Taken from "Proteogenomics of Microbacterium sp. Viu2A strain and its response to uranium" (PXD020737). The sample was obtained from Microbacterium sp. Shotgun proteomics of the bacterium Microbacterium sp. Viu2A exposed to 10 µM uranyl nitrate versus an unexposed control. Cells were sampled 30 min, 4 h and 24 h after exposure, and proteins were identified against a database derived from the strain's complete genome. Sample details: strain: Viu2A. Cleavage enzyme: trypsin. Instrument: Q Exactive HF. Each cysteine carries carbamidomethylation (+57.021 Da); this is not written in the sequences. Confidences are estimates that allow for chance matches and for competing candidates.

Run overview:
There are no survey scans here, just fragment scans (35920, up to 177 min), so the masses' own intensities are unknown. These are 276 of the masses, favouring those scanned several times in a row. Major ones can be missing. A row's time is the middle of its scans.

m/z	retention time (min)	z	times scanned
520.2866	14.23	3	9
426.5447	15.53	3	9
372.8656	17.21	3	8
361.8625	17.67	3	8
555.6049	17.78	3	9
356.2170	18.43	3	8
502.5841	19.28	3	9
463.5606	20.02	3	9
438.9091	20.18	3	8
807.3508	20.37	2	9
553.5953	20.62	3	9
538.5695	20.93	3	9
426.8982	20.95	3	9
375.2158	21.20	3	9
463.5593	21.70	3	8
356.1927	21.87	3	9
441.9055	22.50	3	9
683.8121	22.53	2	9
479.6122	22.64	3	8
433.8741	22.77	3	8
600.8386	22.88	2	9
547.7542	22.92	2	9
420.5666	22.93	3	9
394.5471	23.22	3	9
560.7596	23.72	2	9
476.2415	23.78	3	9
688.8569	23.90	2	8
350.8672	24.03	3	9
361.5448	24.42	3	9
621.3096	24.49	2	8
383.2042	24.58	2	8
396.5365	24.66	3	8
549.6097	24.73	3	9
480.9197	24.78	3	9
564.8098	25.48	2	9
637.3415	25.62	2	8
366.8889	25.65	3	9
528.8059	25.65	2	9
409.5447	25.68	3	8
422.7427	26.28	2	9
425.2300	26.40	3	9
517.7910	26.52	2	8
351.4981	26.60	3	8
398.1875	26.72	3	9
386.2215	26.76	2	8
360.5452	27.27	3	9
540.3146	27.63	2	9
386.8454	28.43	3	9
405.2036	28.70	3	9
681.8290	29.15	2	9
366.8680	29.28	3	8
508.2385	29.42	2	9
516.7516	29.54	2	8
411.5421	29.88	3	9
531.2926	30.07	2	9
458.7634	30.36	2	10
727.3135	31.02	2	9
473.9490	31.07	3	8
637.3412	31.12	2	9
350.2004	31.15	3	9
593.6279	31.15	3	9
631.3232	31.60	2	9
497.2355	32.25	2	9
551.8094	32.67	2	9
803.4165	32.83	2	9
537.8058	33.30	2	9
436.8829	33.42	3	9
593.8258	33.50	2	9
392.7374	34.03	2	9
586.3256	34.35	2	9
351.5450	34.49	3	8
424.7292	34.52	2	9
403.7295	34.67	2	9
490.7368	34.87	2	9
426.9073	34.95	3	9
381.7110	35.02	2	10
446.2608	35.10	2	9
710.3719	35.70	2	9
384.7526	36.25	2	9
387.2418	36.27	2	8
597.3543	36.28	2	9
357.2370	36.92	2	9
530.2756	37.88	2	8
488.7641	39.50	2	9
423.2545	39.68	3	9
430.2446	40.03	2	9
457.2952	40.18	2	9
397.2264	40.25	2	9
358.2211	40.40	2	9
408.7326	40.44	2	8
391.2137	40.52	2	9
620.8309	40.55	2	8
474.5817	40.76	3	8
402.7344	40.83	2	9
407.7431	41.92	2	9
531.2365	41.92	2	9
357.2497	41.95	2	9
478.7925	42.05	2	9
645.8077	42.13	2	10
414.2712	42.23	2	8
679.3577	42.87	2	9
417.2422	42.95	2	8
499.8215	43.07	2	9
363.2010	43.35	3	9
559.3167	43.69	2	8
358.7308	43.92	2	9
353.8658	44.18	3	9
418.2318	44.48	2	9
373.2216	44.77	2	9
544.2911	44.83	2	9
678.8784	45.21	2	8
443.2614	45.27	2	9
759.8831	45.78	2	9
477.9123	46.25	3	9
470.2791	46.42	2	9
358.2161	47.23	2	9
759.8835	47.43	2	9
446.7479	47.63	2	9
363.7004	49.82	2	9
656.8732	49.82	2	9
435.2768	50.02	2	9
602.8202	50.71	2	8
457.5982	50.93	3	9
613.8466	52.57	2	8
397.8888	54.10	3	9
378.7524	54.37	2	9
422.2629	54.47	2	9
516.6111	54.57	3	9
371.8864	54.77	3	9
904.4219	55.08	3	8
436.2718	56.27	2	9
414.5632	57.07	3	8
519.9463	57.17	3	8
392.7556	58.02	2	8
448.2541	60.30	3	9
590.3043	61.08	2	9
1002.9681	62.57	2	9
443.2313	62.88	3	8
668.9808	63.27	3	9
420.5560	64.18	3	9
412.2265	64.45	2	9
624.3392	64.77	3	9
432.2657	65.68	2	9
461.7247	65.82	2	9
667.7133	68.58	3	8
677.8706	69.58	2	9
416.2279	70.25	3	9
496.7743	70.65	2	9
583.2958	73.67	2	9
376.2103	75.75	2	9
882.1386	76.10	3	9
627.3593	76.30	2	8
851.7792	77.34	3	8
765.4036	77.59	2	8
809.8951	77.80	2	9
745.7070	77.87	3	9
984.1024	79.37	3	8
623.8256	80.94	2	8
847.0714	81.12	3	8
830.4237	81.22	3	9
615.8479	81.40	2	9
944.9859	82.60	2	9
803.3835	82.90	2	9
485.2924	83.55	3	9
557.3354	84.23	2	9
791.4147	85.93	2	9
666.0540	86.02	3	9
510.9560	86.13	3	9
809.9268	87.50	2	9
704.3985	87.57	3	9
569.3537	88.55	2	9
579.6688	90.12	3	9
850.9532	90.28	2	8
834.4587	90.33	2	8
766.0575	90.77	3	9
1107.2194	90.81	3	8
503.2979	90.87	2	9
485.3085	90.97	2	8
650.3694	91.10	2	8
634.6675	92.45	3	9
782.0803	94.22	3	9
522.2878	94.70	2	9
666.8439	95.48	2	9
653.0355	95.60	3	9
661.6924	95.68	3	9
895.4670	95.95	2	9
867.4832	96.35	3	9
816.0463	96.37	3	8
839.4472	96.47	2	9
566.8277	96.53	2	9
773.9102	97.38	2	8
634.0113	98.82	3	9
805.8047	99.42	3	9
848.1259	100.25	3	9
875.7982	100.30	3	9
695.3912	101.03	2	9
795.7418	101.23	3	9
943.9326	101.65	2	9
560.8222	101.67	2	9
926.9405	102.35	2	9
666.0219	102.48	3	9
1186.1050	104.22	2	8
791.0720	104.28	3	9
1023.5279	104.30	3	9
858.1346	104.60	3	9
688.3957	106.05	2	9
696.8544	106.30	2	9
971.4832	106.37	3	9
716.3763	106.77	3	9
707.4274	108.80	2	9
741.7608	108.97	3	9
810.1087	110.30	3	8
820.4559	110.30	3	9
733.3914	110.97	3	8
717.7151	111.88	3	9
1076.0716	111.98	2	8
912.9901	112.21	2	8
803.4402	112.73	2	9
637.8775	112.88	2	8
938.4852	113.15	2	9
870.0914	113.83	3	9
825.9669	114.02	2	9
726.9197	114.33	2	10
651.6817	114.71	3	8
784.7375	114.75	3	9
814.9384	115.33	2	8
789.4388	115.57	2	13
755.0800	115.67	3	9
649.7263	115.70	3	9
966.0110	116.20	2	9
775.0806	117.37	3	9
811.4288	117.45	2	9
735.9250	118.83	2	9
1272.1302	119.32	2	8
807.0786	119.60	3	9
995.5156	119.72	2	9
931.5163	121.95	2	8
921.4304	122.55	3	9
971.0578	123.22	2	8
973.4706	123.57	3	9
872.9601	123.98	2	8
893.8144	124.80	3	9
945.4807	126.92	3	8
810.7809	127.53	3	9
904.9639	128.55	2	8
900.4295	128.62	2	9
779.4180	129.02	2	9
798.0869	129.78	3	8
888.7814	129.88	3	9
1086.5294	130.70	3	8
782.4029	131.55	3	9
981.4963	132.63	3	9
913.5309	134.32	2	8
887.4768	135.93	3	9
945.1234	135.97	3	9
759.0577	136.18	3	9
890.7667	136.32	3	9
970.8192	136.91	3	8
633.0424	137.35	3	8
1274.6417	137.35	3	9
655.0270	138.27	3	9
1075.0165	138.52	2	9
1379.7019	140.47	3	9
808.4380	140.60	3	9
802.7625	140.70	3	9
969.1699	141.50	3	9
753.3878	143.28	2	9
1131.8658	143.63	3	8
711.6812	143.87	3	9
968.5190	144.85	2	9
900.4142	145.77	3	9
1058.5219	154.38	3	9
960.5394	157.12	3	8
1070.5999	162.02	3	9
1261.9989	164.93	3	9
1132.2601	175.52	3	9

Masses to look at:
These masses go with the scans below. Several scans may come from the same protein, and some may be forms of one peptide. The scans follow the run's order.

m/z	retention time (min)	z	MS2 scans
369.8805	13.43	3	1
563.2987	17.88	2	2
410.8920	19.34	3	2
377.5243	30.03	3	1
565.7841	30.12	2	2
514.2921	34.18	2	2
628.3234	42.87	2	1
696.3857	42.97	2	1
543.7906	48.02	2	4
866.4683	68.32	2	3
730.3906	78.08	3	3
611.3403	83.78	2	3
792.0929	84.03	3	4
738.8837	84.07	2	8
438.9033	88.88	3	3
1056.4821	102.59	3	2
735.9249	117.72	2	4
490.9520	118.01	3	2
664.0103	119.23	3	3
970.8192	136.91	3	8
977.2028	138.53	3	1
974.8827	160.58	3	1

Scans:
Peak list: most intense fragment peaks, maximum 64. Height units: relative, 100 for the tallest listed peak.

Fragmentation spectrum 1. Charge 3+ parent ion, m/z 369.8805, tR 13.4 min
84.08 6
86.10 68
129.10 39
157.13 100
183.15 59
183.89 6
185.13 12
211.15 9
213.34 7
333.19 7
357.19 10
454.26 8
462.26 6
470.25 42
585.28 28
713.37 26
What each peak is: y3 +GTR (333.19), y4 +H (470.25), y5 +D (585.28), y6 +K (713.37), y6^2 (357.19), y8^2 +PL (462.26), b2 +AI (185.13), a2 (157.13), internal IP-CO (183.15), internal IP (211.15), imm(K-NH3) (84.08), imm(L/I) (86.10)
Shortlist:
#1 AIPLKDHGTR (confidence 99%)

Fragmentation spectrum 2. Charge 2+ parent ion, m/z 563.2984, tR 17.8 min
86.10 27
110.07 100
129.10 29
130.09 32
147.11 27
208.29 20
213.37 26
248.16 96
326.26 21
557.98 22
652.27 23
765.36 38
What each peak is: y1 +K (147.11), y2 +T (248.16), b5 (652.27), b6 +L (765.36), y1-H2O (129.10), y1-NH3 (130.09), imm(L/I) (86.10), imm(H) (110.07)
Shortlist:
#1 HQEQELITK (confidence 99%)

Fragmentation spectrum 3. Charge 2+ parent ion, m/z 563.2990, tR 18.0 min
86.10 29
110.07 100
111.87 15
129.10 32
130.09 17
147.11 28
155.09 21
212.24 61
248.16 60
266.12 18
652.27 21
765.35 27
Same precursor as scan 2 and at about the same time. The peaks in common include scan 2's b5, b6, y1 and y2.
What each peak is: y1 +K (147.11), y2 +T (248.16), b2 +HQ (266.12), b5 +EQE (652.27), b6 +L (765.35), y1-H2O (129.10), y1-NH3 (130.09), imm(L/I) (86.10), imm(H) (110.07)
Shortlist:
#1 HQEQELITK (confidence 99%)

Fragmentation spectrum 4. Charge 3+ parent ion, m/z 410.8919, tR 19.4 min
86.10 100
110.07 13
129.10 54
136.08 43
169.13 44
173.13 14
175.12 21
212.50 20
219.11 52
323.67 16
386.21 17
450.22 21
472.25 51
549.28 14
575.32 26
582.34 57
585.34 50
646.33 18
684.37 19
What each peak is: y1 +R (175.12), y3 +QM[Oxidation] (450.22), y4 +V (549.28), y5 +P (646.33), y5^2 (323.67), b5 (472.25), b6 +L (585.34), y3-CH4SO (386.21), y5-CH4SO (582.34), imm(L/I) (86.10)
Shortlist:
#1 KGQTGLPVQM[Oxidation]R (confidence 99%)

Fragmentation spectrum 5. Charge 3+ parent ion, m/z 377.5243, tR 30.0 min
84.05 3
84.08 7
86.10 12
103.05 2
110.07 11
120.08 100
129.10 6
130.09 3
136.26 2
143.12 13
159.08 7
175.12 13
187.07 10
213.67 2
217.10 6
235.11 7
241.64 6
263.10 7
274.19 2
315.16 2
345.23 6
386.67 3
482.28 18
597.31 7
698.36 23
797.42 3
What each peak is: y1 +R (175.12), y2 +V (274.19), y3 +A (345.23), y4 +H (482.28), y4^2 (241.64), y5 +D (597.31), y6 +T (698.36), y7 +V (797.42), b2 +FD (263.10), a2 (235.11), internal DA-CO (159.08), internal DA (187.07), imm(H) (110.07), imm(F) (120.08)
Shortlist:
#1 FDAVTDHAVR (confidence 99%)

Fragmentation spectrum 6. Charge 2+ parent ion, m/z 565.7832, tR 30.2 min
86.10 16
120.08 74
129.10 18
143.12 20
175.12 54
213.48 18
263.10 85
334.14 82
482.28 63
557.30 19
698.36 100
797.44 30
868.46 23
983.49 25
Same neutral mass as scan 5, in a different charge state and at about the same time. The peaks in common include scan 5's b2, y1, y4 and y6.
What each peak is: y1 +R (175.12), y4 +HAV (482.28), y6 +TD (698.36), y8 +AV (868.46), y9 +D (983.49), b2 +FD (263.10), b3 +A (334.14), imm(F) (120.08)
Shortlist:
#1 FDAVTDHAVR (confidence 99%)

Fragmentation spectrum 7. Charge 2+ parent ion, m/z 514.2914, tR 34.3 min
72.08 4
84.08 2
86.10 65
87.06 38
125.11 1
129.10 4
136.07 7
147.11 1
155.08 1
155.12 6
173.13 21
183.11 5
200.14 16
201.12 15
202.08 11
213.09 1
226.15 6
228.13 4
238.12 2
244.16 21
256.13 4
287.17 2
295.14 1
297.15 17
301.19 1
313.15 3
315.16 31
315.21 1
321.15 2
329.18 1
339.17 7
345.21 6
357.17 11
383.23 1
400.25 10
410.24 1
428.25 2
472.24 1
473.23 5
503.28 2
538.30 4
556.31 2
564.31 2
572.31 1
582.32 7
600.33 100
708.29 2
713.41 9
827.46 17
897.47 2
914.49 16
What each peak is: y1 +K (147.11), y2 +P (244.16), y3 +T (345.21), y5 +GT (503.28), y6 +P (600.33), y7 +L (713.41), y8 +N (827.46), y9 +S (914.49), b2 +LS (201.12), b3 +N (315.16), b4 +L (428.25), b6 +PG (582.32), y1-H2O (129.10), y2-H2O (226.15), y9-NH3 (897.47), b2-H2O (183.11), b3-H2O (297.15), b4-H2O (410.24), b6-H2O (564.31), a2 (173.13), a3 (287.17), a4 (400.25), internal PG (155.08), internal NL-CO (200.14), internal SN (202.08), internal NL (228.13), internal PGT-H2O (238.12), internal PGT (256.13), internal PGTT (357.17), imm(K-NH3) (84.08), imm(L/I) (86.10), imm(N) (87.06)
Shortlist:
#1 LSNLPGTTPK (confidence 99%)

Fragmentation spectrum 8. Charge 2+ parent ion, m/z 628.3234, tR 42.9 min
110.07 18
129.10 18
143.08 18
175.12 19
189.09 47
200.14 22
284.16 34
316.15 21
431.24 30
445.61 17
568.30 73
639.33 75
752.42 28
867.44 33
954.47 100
What each peak is: y1 +R (175.12), y4 +AQG (431.24), y5 +H (568.30), y6 +A (639.33), y7 +L (752.42), y8 +D (867.44), y9 +S (954.47), b2 +ST (189.09), b3-H2O (284.16), internal LSD (316.15), imm(H) (110.07)
Shortlist:
#1 STLSDLAHAQGR (confidence 99%)

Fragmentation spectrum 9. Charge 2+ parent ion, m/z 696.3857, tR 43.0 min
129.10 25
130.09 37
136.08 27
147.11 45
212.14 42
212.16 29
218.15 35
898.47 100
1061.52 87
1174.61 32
What each peak is: y1 +K (147.11), y2 +A (218.15), b9 (898.47), b10 +Y (1061.52), b11 +L (1174.61), y1-H2O (129.10), y1-NH3 (130.09), imm(Y) (136.08)
Shortlist:
#1 VRGQIAASDYLAK (confidence 90%)

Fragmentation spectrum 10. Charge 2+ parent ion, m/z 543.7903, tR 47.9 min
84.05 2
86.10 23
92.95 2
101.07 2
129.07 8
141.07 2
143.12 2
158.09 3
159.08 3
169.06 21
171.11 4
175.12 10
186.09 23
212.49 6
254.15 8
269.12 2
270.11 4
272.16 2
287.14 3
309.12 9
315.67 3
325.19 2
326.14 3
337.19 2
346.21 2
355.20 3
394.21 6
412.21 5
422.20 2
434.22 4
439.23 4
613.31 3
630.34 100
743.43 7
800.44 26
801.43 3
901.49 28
What each peak is: y1 +R (175.12), y3 +QM (434.22), y5 +PV (630.34), y5^2 (315.67), y6 +L (743.43), y7 +G (800.44), y8 +T (901.49), b2 +GQ (186.09), b3 +T (287.14), y5-NH3 (613.31), b2-NH3 (169.06), b3-H2O (269.12), b3-NH3 (270.11), b4-H2O (326.14), b5-H2O (439.23), a2 (158.09), internal TG-H2O (141.07), internal GL-CO (143.12), internal TG (159.08), internal GL (171.11), internal TGL-H2O (254.15), internal TGL (272.16), internal PVQ (325.19), imm(Q-NH3) (84.05), imm(L/I) (86.10), imm(Q) (101.07)
Shortlist:
#1 GQTGLPVQMR (confidence 99%)

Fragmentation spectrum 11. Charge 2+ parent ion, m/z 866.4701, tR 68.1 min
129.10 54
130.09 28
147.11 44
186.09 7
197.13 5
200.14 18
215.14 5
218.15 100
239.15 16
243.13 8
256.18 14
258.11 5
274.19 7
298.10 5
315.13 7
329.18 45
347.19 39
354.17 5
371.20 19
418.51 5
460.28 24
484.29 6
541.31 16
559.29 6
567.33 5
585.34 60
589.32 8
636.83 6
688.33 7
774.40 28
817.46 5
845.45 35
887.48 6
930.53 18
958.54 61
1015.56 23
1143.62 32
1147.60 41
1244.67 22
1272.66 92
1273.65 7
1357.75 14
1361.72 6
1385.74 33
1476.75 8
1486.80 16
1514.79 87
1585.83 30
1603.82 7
What each peak is: y1 +K (147.11), y2 +A (218.15), y3 +E (347.19), y4 +I (460.28), y5 +E (589.32), y7 +GQ (774.40), y8 +L (887.48), y10 +PY (1147.60), y12 +LT (1361.72), y13 +D (1476.75), b2 +VR (256.18), b3 +D (371.20), b4 +L (484.29), b5 +T (585.34), b7 +PY (845.45), b8 +L (958.54), b9 +G (1015.56), b10 +Q (1143.62), b11 +E (1272.66), b11^2 (636.83), b12 +I (1385.74), b13 +E (1514.79), b14 +A (1585.83), y1-H2O (129.10), y1-NH3 (130.09), y2-H2O (200.14), y3-H2O (329.18), b2-NH3 (239.15), b3-NH3 (354.17), b5-H2O (567.33), a7 (817.46), a11 (1244.67), a12 (1357.75), a13 (1486.80), internal GQ (186.09), internal LT-H2O (197.13), internal LT (215.14), internal EI (243.13), internal QE (258.11), internal GQE (315.13), internal PYLGQ (559.29), internal PYLGQE (688.33)
Shortlist:
#1 VRDLTPYLGQEIEAK (confidence 99%)

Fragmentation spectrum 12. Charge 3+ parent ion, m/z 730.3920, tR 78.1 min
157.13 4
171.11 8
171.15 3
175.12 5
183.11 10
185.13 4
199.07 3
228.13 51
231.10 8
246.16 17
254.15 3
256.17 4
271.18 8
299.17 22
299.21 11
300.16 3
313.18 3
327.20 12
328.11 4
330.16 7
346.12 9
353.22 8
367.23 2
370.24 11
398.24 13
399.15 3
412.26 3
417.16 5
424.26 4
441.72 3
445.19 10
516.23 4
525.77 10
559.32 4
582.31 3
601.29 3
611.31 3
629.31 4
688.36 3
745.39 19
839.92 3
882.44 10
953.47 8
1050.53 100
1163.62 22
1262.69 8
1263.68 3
What each peak is: y1 +R (175.12), y2 +A (246.16), y5 +AIE (559.32), y6 +E (688.36), y7 +G (745.39), y8 +H (882.44), y8^2 (441.72), y9 +A (953.47), y10 +P (1050.53), y10^2 (525.77), y11 +L (1163.62), y11^2 (582.31), y12 +V (1262.69), y16^2 (839.92), b3 +AGV (228.13), b4 +V (327.20), b5 +A (398.24), a4 (299.21), a5 (370.24), internal AL-CO (157.13), internal VA (171.11), internal AL (185.13), internal TE (231.10), internal GVV (256.17), internal LAD (300.16), internal DTE-H2O (328.11), internal DTE (346.12), internal ADTE (417.16), internal DTEV (445.19)
Shortlist:
#1 AGVVALADTEVLPAHGEAIEAR (confidence 99%)

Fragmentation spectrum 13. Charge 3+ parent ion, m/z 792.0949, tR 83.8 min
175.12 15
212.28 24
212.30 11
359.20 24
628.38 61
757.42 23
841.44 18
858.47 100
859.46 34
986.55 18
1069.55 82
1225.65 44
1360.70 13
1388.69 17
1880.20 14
What each peak is: y1 +R (175.12), y3 +PS (359.20), y6 +GVI (628.38), y7 +E (757.42), y8 +T (858.47), y9 +K (986.55), b7 (841.44), b9 +LD (1069.55), b11 +VG (1225.65), b12 +Y (1388.69)
Shortlist:
#1 IDRDEVLLDVGYKTEGVIPSR (confidence 90%)

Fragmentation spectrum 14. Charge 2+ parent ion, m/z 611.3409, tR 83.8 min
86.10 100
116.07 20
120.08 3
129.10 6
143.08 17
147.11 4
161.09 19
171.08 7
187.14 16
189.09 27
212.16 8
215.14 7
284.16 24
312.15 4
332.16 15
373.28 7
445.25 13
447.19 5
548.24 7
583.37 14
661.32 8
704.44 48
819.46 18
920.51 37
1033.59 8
What each peak is: y1 +K (147.11), y3 +LL (373.28), y6 +PYA (704.44), y7 +D (819.46), y8 +T (920.51), y9 +I (1033.59), b2 +ST (189.09), y1-H2O (129.10), b2-H2O (171.08), b3-H2O (284.16), a2 (161.09), internal TI-CO (187.14), internal TI (215.14), internal PYA (332.16), internal PYAL (445.25), internal DPYA (447.19), imm(L/I) (86.10)
Shortlist:
#1 STITDPYALLK (confidence 99%)

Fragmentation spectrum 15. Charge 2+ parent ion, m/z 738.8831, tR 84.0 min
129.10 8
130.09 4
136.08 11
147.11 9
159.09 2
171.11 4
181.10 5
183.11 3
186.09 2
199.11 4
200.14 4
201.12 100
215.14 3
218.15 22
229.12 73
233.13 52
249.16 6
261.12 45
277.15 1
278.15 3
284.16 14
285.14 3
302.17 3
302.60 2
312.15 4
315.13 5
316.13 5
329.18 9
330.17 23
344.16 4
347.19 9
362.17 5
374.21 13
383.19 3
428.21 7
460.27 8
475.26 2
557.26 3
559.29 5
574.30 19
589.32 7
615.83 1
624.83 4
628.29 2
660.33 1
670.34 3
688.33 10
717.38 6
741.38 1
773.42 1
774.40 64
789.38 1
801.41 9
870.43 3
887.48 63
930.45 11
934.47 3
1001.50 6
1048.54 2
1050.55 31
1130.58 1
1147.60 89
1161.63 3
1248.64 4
Relative to scan 11, this peptide measures about 255.17 Da lighter. The peaks in common include that scan's y1, y2, y3, y4, y5, y7, y8 and y10. Moved by the same mass: that scan's b4 to 229.12 (b2 here), b5 to 330.17 (b3 here).
What each peak is: y1 +K (147.11), y2 +A (218.15), y3 +E (347.19), y4 +I (460.27), y5 +E (589.32), y6 +Q (717.38), y7 +G (774.40), y8 +L (887.48), y9 +Y (1050.55), y10 +P (1147.60), y10^2 (574.30), y11 +T (1248.64), y11^2 (624.83), b2 +DL (229.12), b3 +T (330.17), y1-H2O (129.10), y1-NH3 (130.09), y2-H2O (200.14), y3-H2O (329.18), y11-H2O^2 (615.83), b3-H2O (312.15), b8-H2O (870.43), a2 (201.12), a3 (302.17), internal LG (171.11), internal TP-H2O (181.10), internal GQ (186.09), internal TP (199.11), internal LT (215.14), internal PY-CO (233.13), internal YL-CO (249.16), internal PY (261.12), internal YL (277.15), internal GQE (315.13), internal TPY-H2O (344.16), internal TPY (362.17), internal PYL (374.21), internal LGQE (428.21), internal LTPY (475.26), internal PYLGQ (559.29), internal PYLGQE (688.33), imm(Y) (136.08)
Shortlist:
#1 DLTPYLGQEIEAK (confidence 99%)

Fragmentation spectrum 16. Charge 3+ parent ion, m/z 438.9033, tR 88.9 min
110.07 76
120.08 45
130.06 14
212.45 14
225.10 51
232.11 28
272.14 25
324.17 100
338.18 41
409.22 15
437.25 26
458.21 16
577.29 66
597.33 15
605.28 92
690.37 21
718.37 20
What each peak is: y6 (597.33), b2 +DR (272.14), b3 +W (458.21), b4 +F (605.28), b5 +L (718.37), b6^2 +V (409.22), a4 (577.29), a5 (690.37), internal SH (225.10), internal VSH (324.17), internal SHI (338.18), internal LVSH (437.25), imm(H) (110.07), imm(F) (120.08)
Shortlist:
#1 DRWFLVSHIAA (confidence 99%)

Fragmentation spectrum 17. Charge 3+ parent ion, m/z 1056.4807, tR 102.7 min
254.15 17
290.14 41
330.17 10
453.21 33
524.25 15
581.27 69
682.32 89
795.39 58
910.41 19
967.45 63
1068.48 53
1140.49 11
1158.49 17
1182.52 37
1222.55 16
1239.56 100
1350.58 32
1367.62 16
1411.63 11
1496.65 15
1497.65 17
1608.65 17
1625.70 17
What each peak is: y2 +DR (290.14), y3 +Y (453.21), y4 +A (524.25), y5 +G (581.27), y6 +T (682.32), y7 +I (795.39), y8 +D (910.41), y9 +G (967.45), y10 +T (1068.48), y11 +N (1182.52), y12 +G (1239.56), y13 +Q (1367.62), y14 +E (1496.65), y15 +E (1625.70), b10 (1158.49), y12-NH3 (1222.55), y13-NH3 (1350.58), y15-NH3 (1608.65), b10-H2O (1140.49), b13-H2O (1411.63), internal SLE (330.17), y14 13C (1497.65)
Shortlist:
#1 VVSQSEYDSYLASLEEQGNTGDITGAYDR (confidence 99%)

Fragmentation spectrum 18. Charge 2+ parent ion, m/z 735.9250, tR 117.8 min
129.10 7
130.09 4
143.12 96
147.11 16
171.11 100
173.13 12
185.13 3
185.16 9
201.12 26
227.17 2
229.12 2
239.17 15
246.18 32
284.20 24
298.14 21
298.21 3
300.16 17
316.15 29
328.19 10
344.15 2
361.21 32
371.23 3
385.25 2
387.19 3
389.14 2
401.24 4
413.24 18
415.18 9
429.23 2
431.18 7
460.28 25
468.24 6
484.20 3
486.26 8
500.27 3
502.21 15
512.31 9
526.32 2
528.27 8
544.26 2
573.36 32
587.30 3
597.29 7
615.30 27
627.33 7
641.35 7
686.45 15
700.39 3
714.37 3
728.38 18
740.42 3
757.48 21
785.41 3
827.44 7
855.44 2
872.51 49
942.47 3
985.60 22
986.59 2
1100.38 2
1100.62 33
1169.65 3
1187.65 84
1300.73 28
What each peak is: y1 +K (147.11), y2 +V (246.18), y3 +D (361.21), y4 +V (460.28), y5 +L (573.36), y6 +I (686.45), y7 +A (757.48), y8 +D (872.51), y9 +I (985.60), y10 +D (1100.62), y11 +S (1187.65), y12 +I (1300.73), b2 +AV (171.11), b3 +I (284.20), b4 +S (371.23), b5 +D (486.26), b7 +ID (714.37), b8 +A (785.41), y1-H2O (129.10), y1-NH3 (130.09), y11-H2O (1169.65), b5-H2O (468.24), a2 (143.12), internal IS-CO (173.13), internal AI (185.13), internal IS (201.12), internal IL (227.17), internal DI (229.12), internal ISD-H2O (298.14), internal AIL (298.21), internal IDA (300.16), internal ISD (316.15), internal LVD (328.19), internal DID (344.15), internal IDAI (413.24), internal DIDA (415.18), internal ISDI (429.23), internal SDID (431.18)
Shortlist:
#1 AVISDIDAILVDVK (confidence 99%)

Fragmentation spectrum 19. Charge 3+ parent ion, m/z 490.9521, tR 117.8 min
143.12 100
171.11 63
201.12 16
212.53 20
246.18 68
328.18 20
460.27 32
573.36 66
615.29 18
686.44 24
The same neutral mass as scan 18, in a different charge state and at about the same time. The peaks in common include scan 18's b2, y2, y4, y5 and y6.
What each peak is: y2 +VK (246.18), y4 +VD (460.27), y5 +L (573.36), y6 +I (686.44), b2 +AV (171.11), a2 (143.12), internal IS (201.12), internal LVD (328.18)
Shortlist:
#1 AVISDIDAILVDVK (confidence 90%)

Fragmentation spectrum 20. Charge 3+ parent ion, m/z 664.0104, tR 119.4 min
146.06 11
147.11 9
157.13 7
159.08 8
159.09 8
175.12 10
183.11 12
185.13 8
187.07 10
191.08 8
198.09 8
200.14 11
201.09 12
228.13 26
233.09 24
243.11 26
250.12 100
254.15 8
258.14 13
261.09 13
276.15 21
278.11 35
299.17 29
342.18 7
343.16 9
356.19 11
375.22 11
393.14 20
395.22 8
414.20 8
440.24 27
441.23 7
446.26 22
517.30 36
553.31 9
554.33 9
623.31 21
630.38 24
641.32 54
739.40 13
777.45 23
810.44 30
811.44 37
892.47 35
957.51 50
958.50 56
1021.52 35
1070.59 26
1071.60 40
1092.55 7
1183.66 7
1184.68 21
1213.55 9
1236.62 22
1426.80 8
What each peak is: y1 +K (147.11), y2 +E (276.15), y3 +V (375.22), y4 +A (446.26), y5 +A (517.30), y6 +L (630.38), y7 +F (777.45), y8 +D (892.47), y9 +E (1021.52), y10 +A (1092.55), y12 +GS (1236.62), b2 +QV (228.13), b3 +A (299.17), b6 +IND (641.32), b12 (1213.55), y2-H2O (258.14), b4-NH3 (395.22), b6-H2O (623.31), a2 (200.14), internal AI-CO (157.13), internal SA (159.08), internal AI (185.13), internal AE (201.09), internal IND (343.16), internal AIND (414.20)
Shortlist:
#1 QVAINDIGSAEDFLAAVEK (confidence 99%)

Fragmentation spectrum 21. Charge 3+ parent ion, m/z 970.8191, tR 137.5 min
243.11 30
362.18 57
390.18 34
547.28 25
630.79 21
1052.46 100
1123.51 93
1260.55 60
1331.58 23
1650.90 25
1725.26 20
What each peak is: y5 (547.28), y10 (1052.46), y11 +A (1123.51), y12 +H (1260.55), y12^2 (630.79), y13 +A (1331.58), b3 +GAN (243.11), b4 +F (390.18), b16 (1650.90), a4 (362.18)
Shortlist:
#1 GANFIGVHELLDTIVAHAGDFADTAAER (confidence 90%)

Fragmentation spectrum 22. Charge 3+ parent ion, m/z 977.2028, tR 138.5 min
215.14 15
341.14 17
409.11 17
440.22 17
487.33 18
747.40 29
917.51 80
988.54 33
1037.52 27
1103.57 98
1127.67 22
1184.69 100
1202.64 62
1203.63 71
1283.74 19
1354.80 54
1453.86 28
What each peak is: y4 (487.33), y10 (1127.67), y11 +G (1184.69), y13 +AV (1354.80), y14 +V (1453.86), b9 (1037.52), a2 (215.14), internal PNE (341.14), internal PNEV (440.22)
Shortlist:
#1 ELSIKHDVDPNEVVAVGDLVEALVLQK (confidence 90%)

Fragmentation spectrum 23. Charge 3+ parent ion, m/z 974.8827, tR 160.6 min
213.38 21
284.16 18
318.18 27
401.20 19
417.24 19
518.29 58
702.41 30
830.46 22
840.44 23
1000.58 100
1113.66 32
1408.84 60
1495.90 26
What each peak is: y3 +NGK (318.18), y4 +V (417.24), y5 +T (518.29), y7 +AL (702.41), y8 +Q (830.46), y10 +GL (1000.58), y11 +L (1113.66), y14 +PVV (1408.84), y15 +S (1495.90), b4 (401.20), b9 (840.44), internal SPV (284.16)
Shortlist:
#1 TAIDPTVAAGAAQFLSPVVLGLQALTVNGK (confidence 90%)

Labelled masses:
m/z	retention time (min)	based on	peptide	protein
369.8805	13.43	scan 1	AIPLKDHGTR	histidine kinase (A0AAD3X433)
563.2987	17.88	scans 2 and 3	HQEQELITK	histidine kinase (A0AAD3X433)
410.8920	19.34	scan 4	KGQTGLPVQM[Oxidation]R	coxB
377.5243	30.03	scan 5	FDAVTDHAVR	hisD
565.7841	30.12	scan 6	FDAVTDHAVR	hisD
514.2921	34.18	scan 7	LSNLPGTTPK	coxB
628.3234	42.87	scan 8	STLSDLAHAQGR	histidine kinase (A0AAD3X433)
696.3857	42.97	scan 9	VRGQIAASDYLAK	purB
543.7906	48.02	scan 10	GQTGLPVQMR	coxB
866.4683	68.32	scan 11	VRDLTPYLGQEIEAK	rpsA
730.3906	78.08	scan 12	AGVVALADTEVLPAHGEAIEAR	hisD
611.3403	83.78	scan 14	STITDPYALLK	purB
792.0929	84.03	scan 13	IDRDEVLLDVGYKTEGVIPSR	rpsA
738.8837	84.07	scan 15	DLTPYLGQEIEAK	rpsA
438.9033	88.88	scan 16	DRWFLVSHIAA	DNA starvation/stationary phase protection protein (A0ACD4B1F5)
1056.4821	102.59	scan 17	VVSQSEYDSYLASLEEQGNTGDITGAYDR	coxB
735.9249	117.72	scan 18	AVISDIDAILVDVK	DNA starvation/stationary phase protection protein (A0ACD4B1F5)
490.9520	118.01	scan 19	AVISDIDAILVDVK	DNA starvation/stationary phase protection protein (A0ACD4B1F5)
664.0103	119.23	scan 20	QVAINDIGSAEDFLAAVEK	rpsA
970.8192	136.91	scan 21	GANFIGVHELLDTIVAHAGDFADTAAER	DNA starvation/stationary phase protection protein (A0ACD4B1F5)
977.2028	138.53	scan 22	ELSIKHDVDPNEVVAVGDLVEALVLQK	rpsA
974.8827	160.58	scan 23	TAIDPTVAAGAAQFLSPVVLGLQALTVNGK	DNA starvation/stationary phase protection protein (A0ACD4B1F5)

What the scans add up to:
- Scans 1, 2, 3 and 8: 3 peptides of histidine kinase (F6W70_06040, A0AAD3X433, Microbacterium maritypicum). These scans cover residues 2-13, 262-271 and 286-294 of its 494 residues.
- Scans 4, 7, 10 and 17: 4 peptides of Cytochrome c oxidase subunit II (coxB, A0ACD4B9L5, Microbacterium maritypicum). These scans cover residues 84-94 and 254-292 of its 300 residues.
- Scans 5, 6 and 12: 2 peptides of Histidinol dehydrogenase (hisD, A0AAD3X611, Microbacterium maritypicum). These scans cover residues 56-65 and 410-431 of its 434 residues.
- Scans 9 and 14: 2 peptides of Adenylosuccinate lyase (purB, A0ACD4BAY7, Microbacterium maritypicum). These scans cover residues 195-207 and 403-413 of its 460 residues.
- Scans 11, 13, 15, 20 and 22: 5 peptides of 30S ribosomal protein S1 (rpsA, A0ACD4B9M4, Microbacterium maritypicum). These scans cover residues 12-30, 48-95 and 160-174 of its 484 residues.
- Scans 16, 18, 19, 21 and 23: 4 peptides of DNA starvation/stationary phase protection protein (NMQ05_09340, A0ACD4B1F5, Microbacterium maritypicum). These scans cover residues 10-39, 47-74, 111-124 and 151-161 of its 161 residues.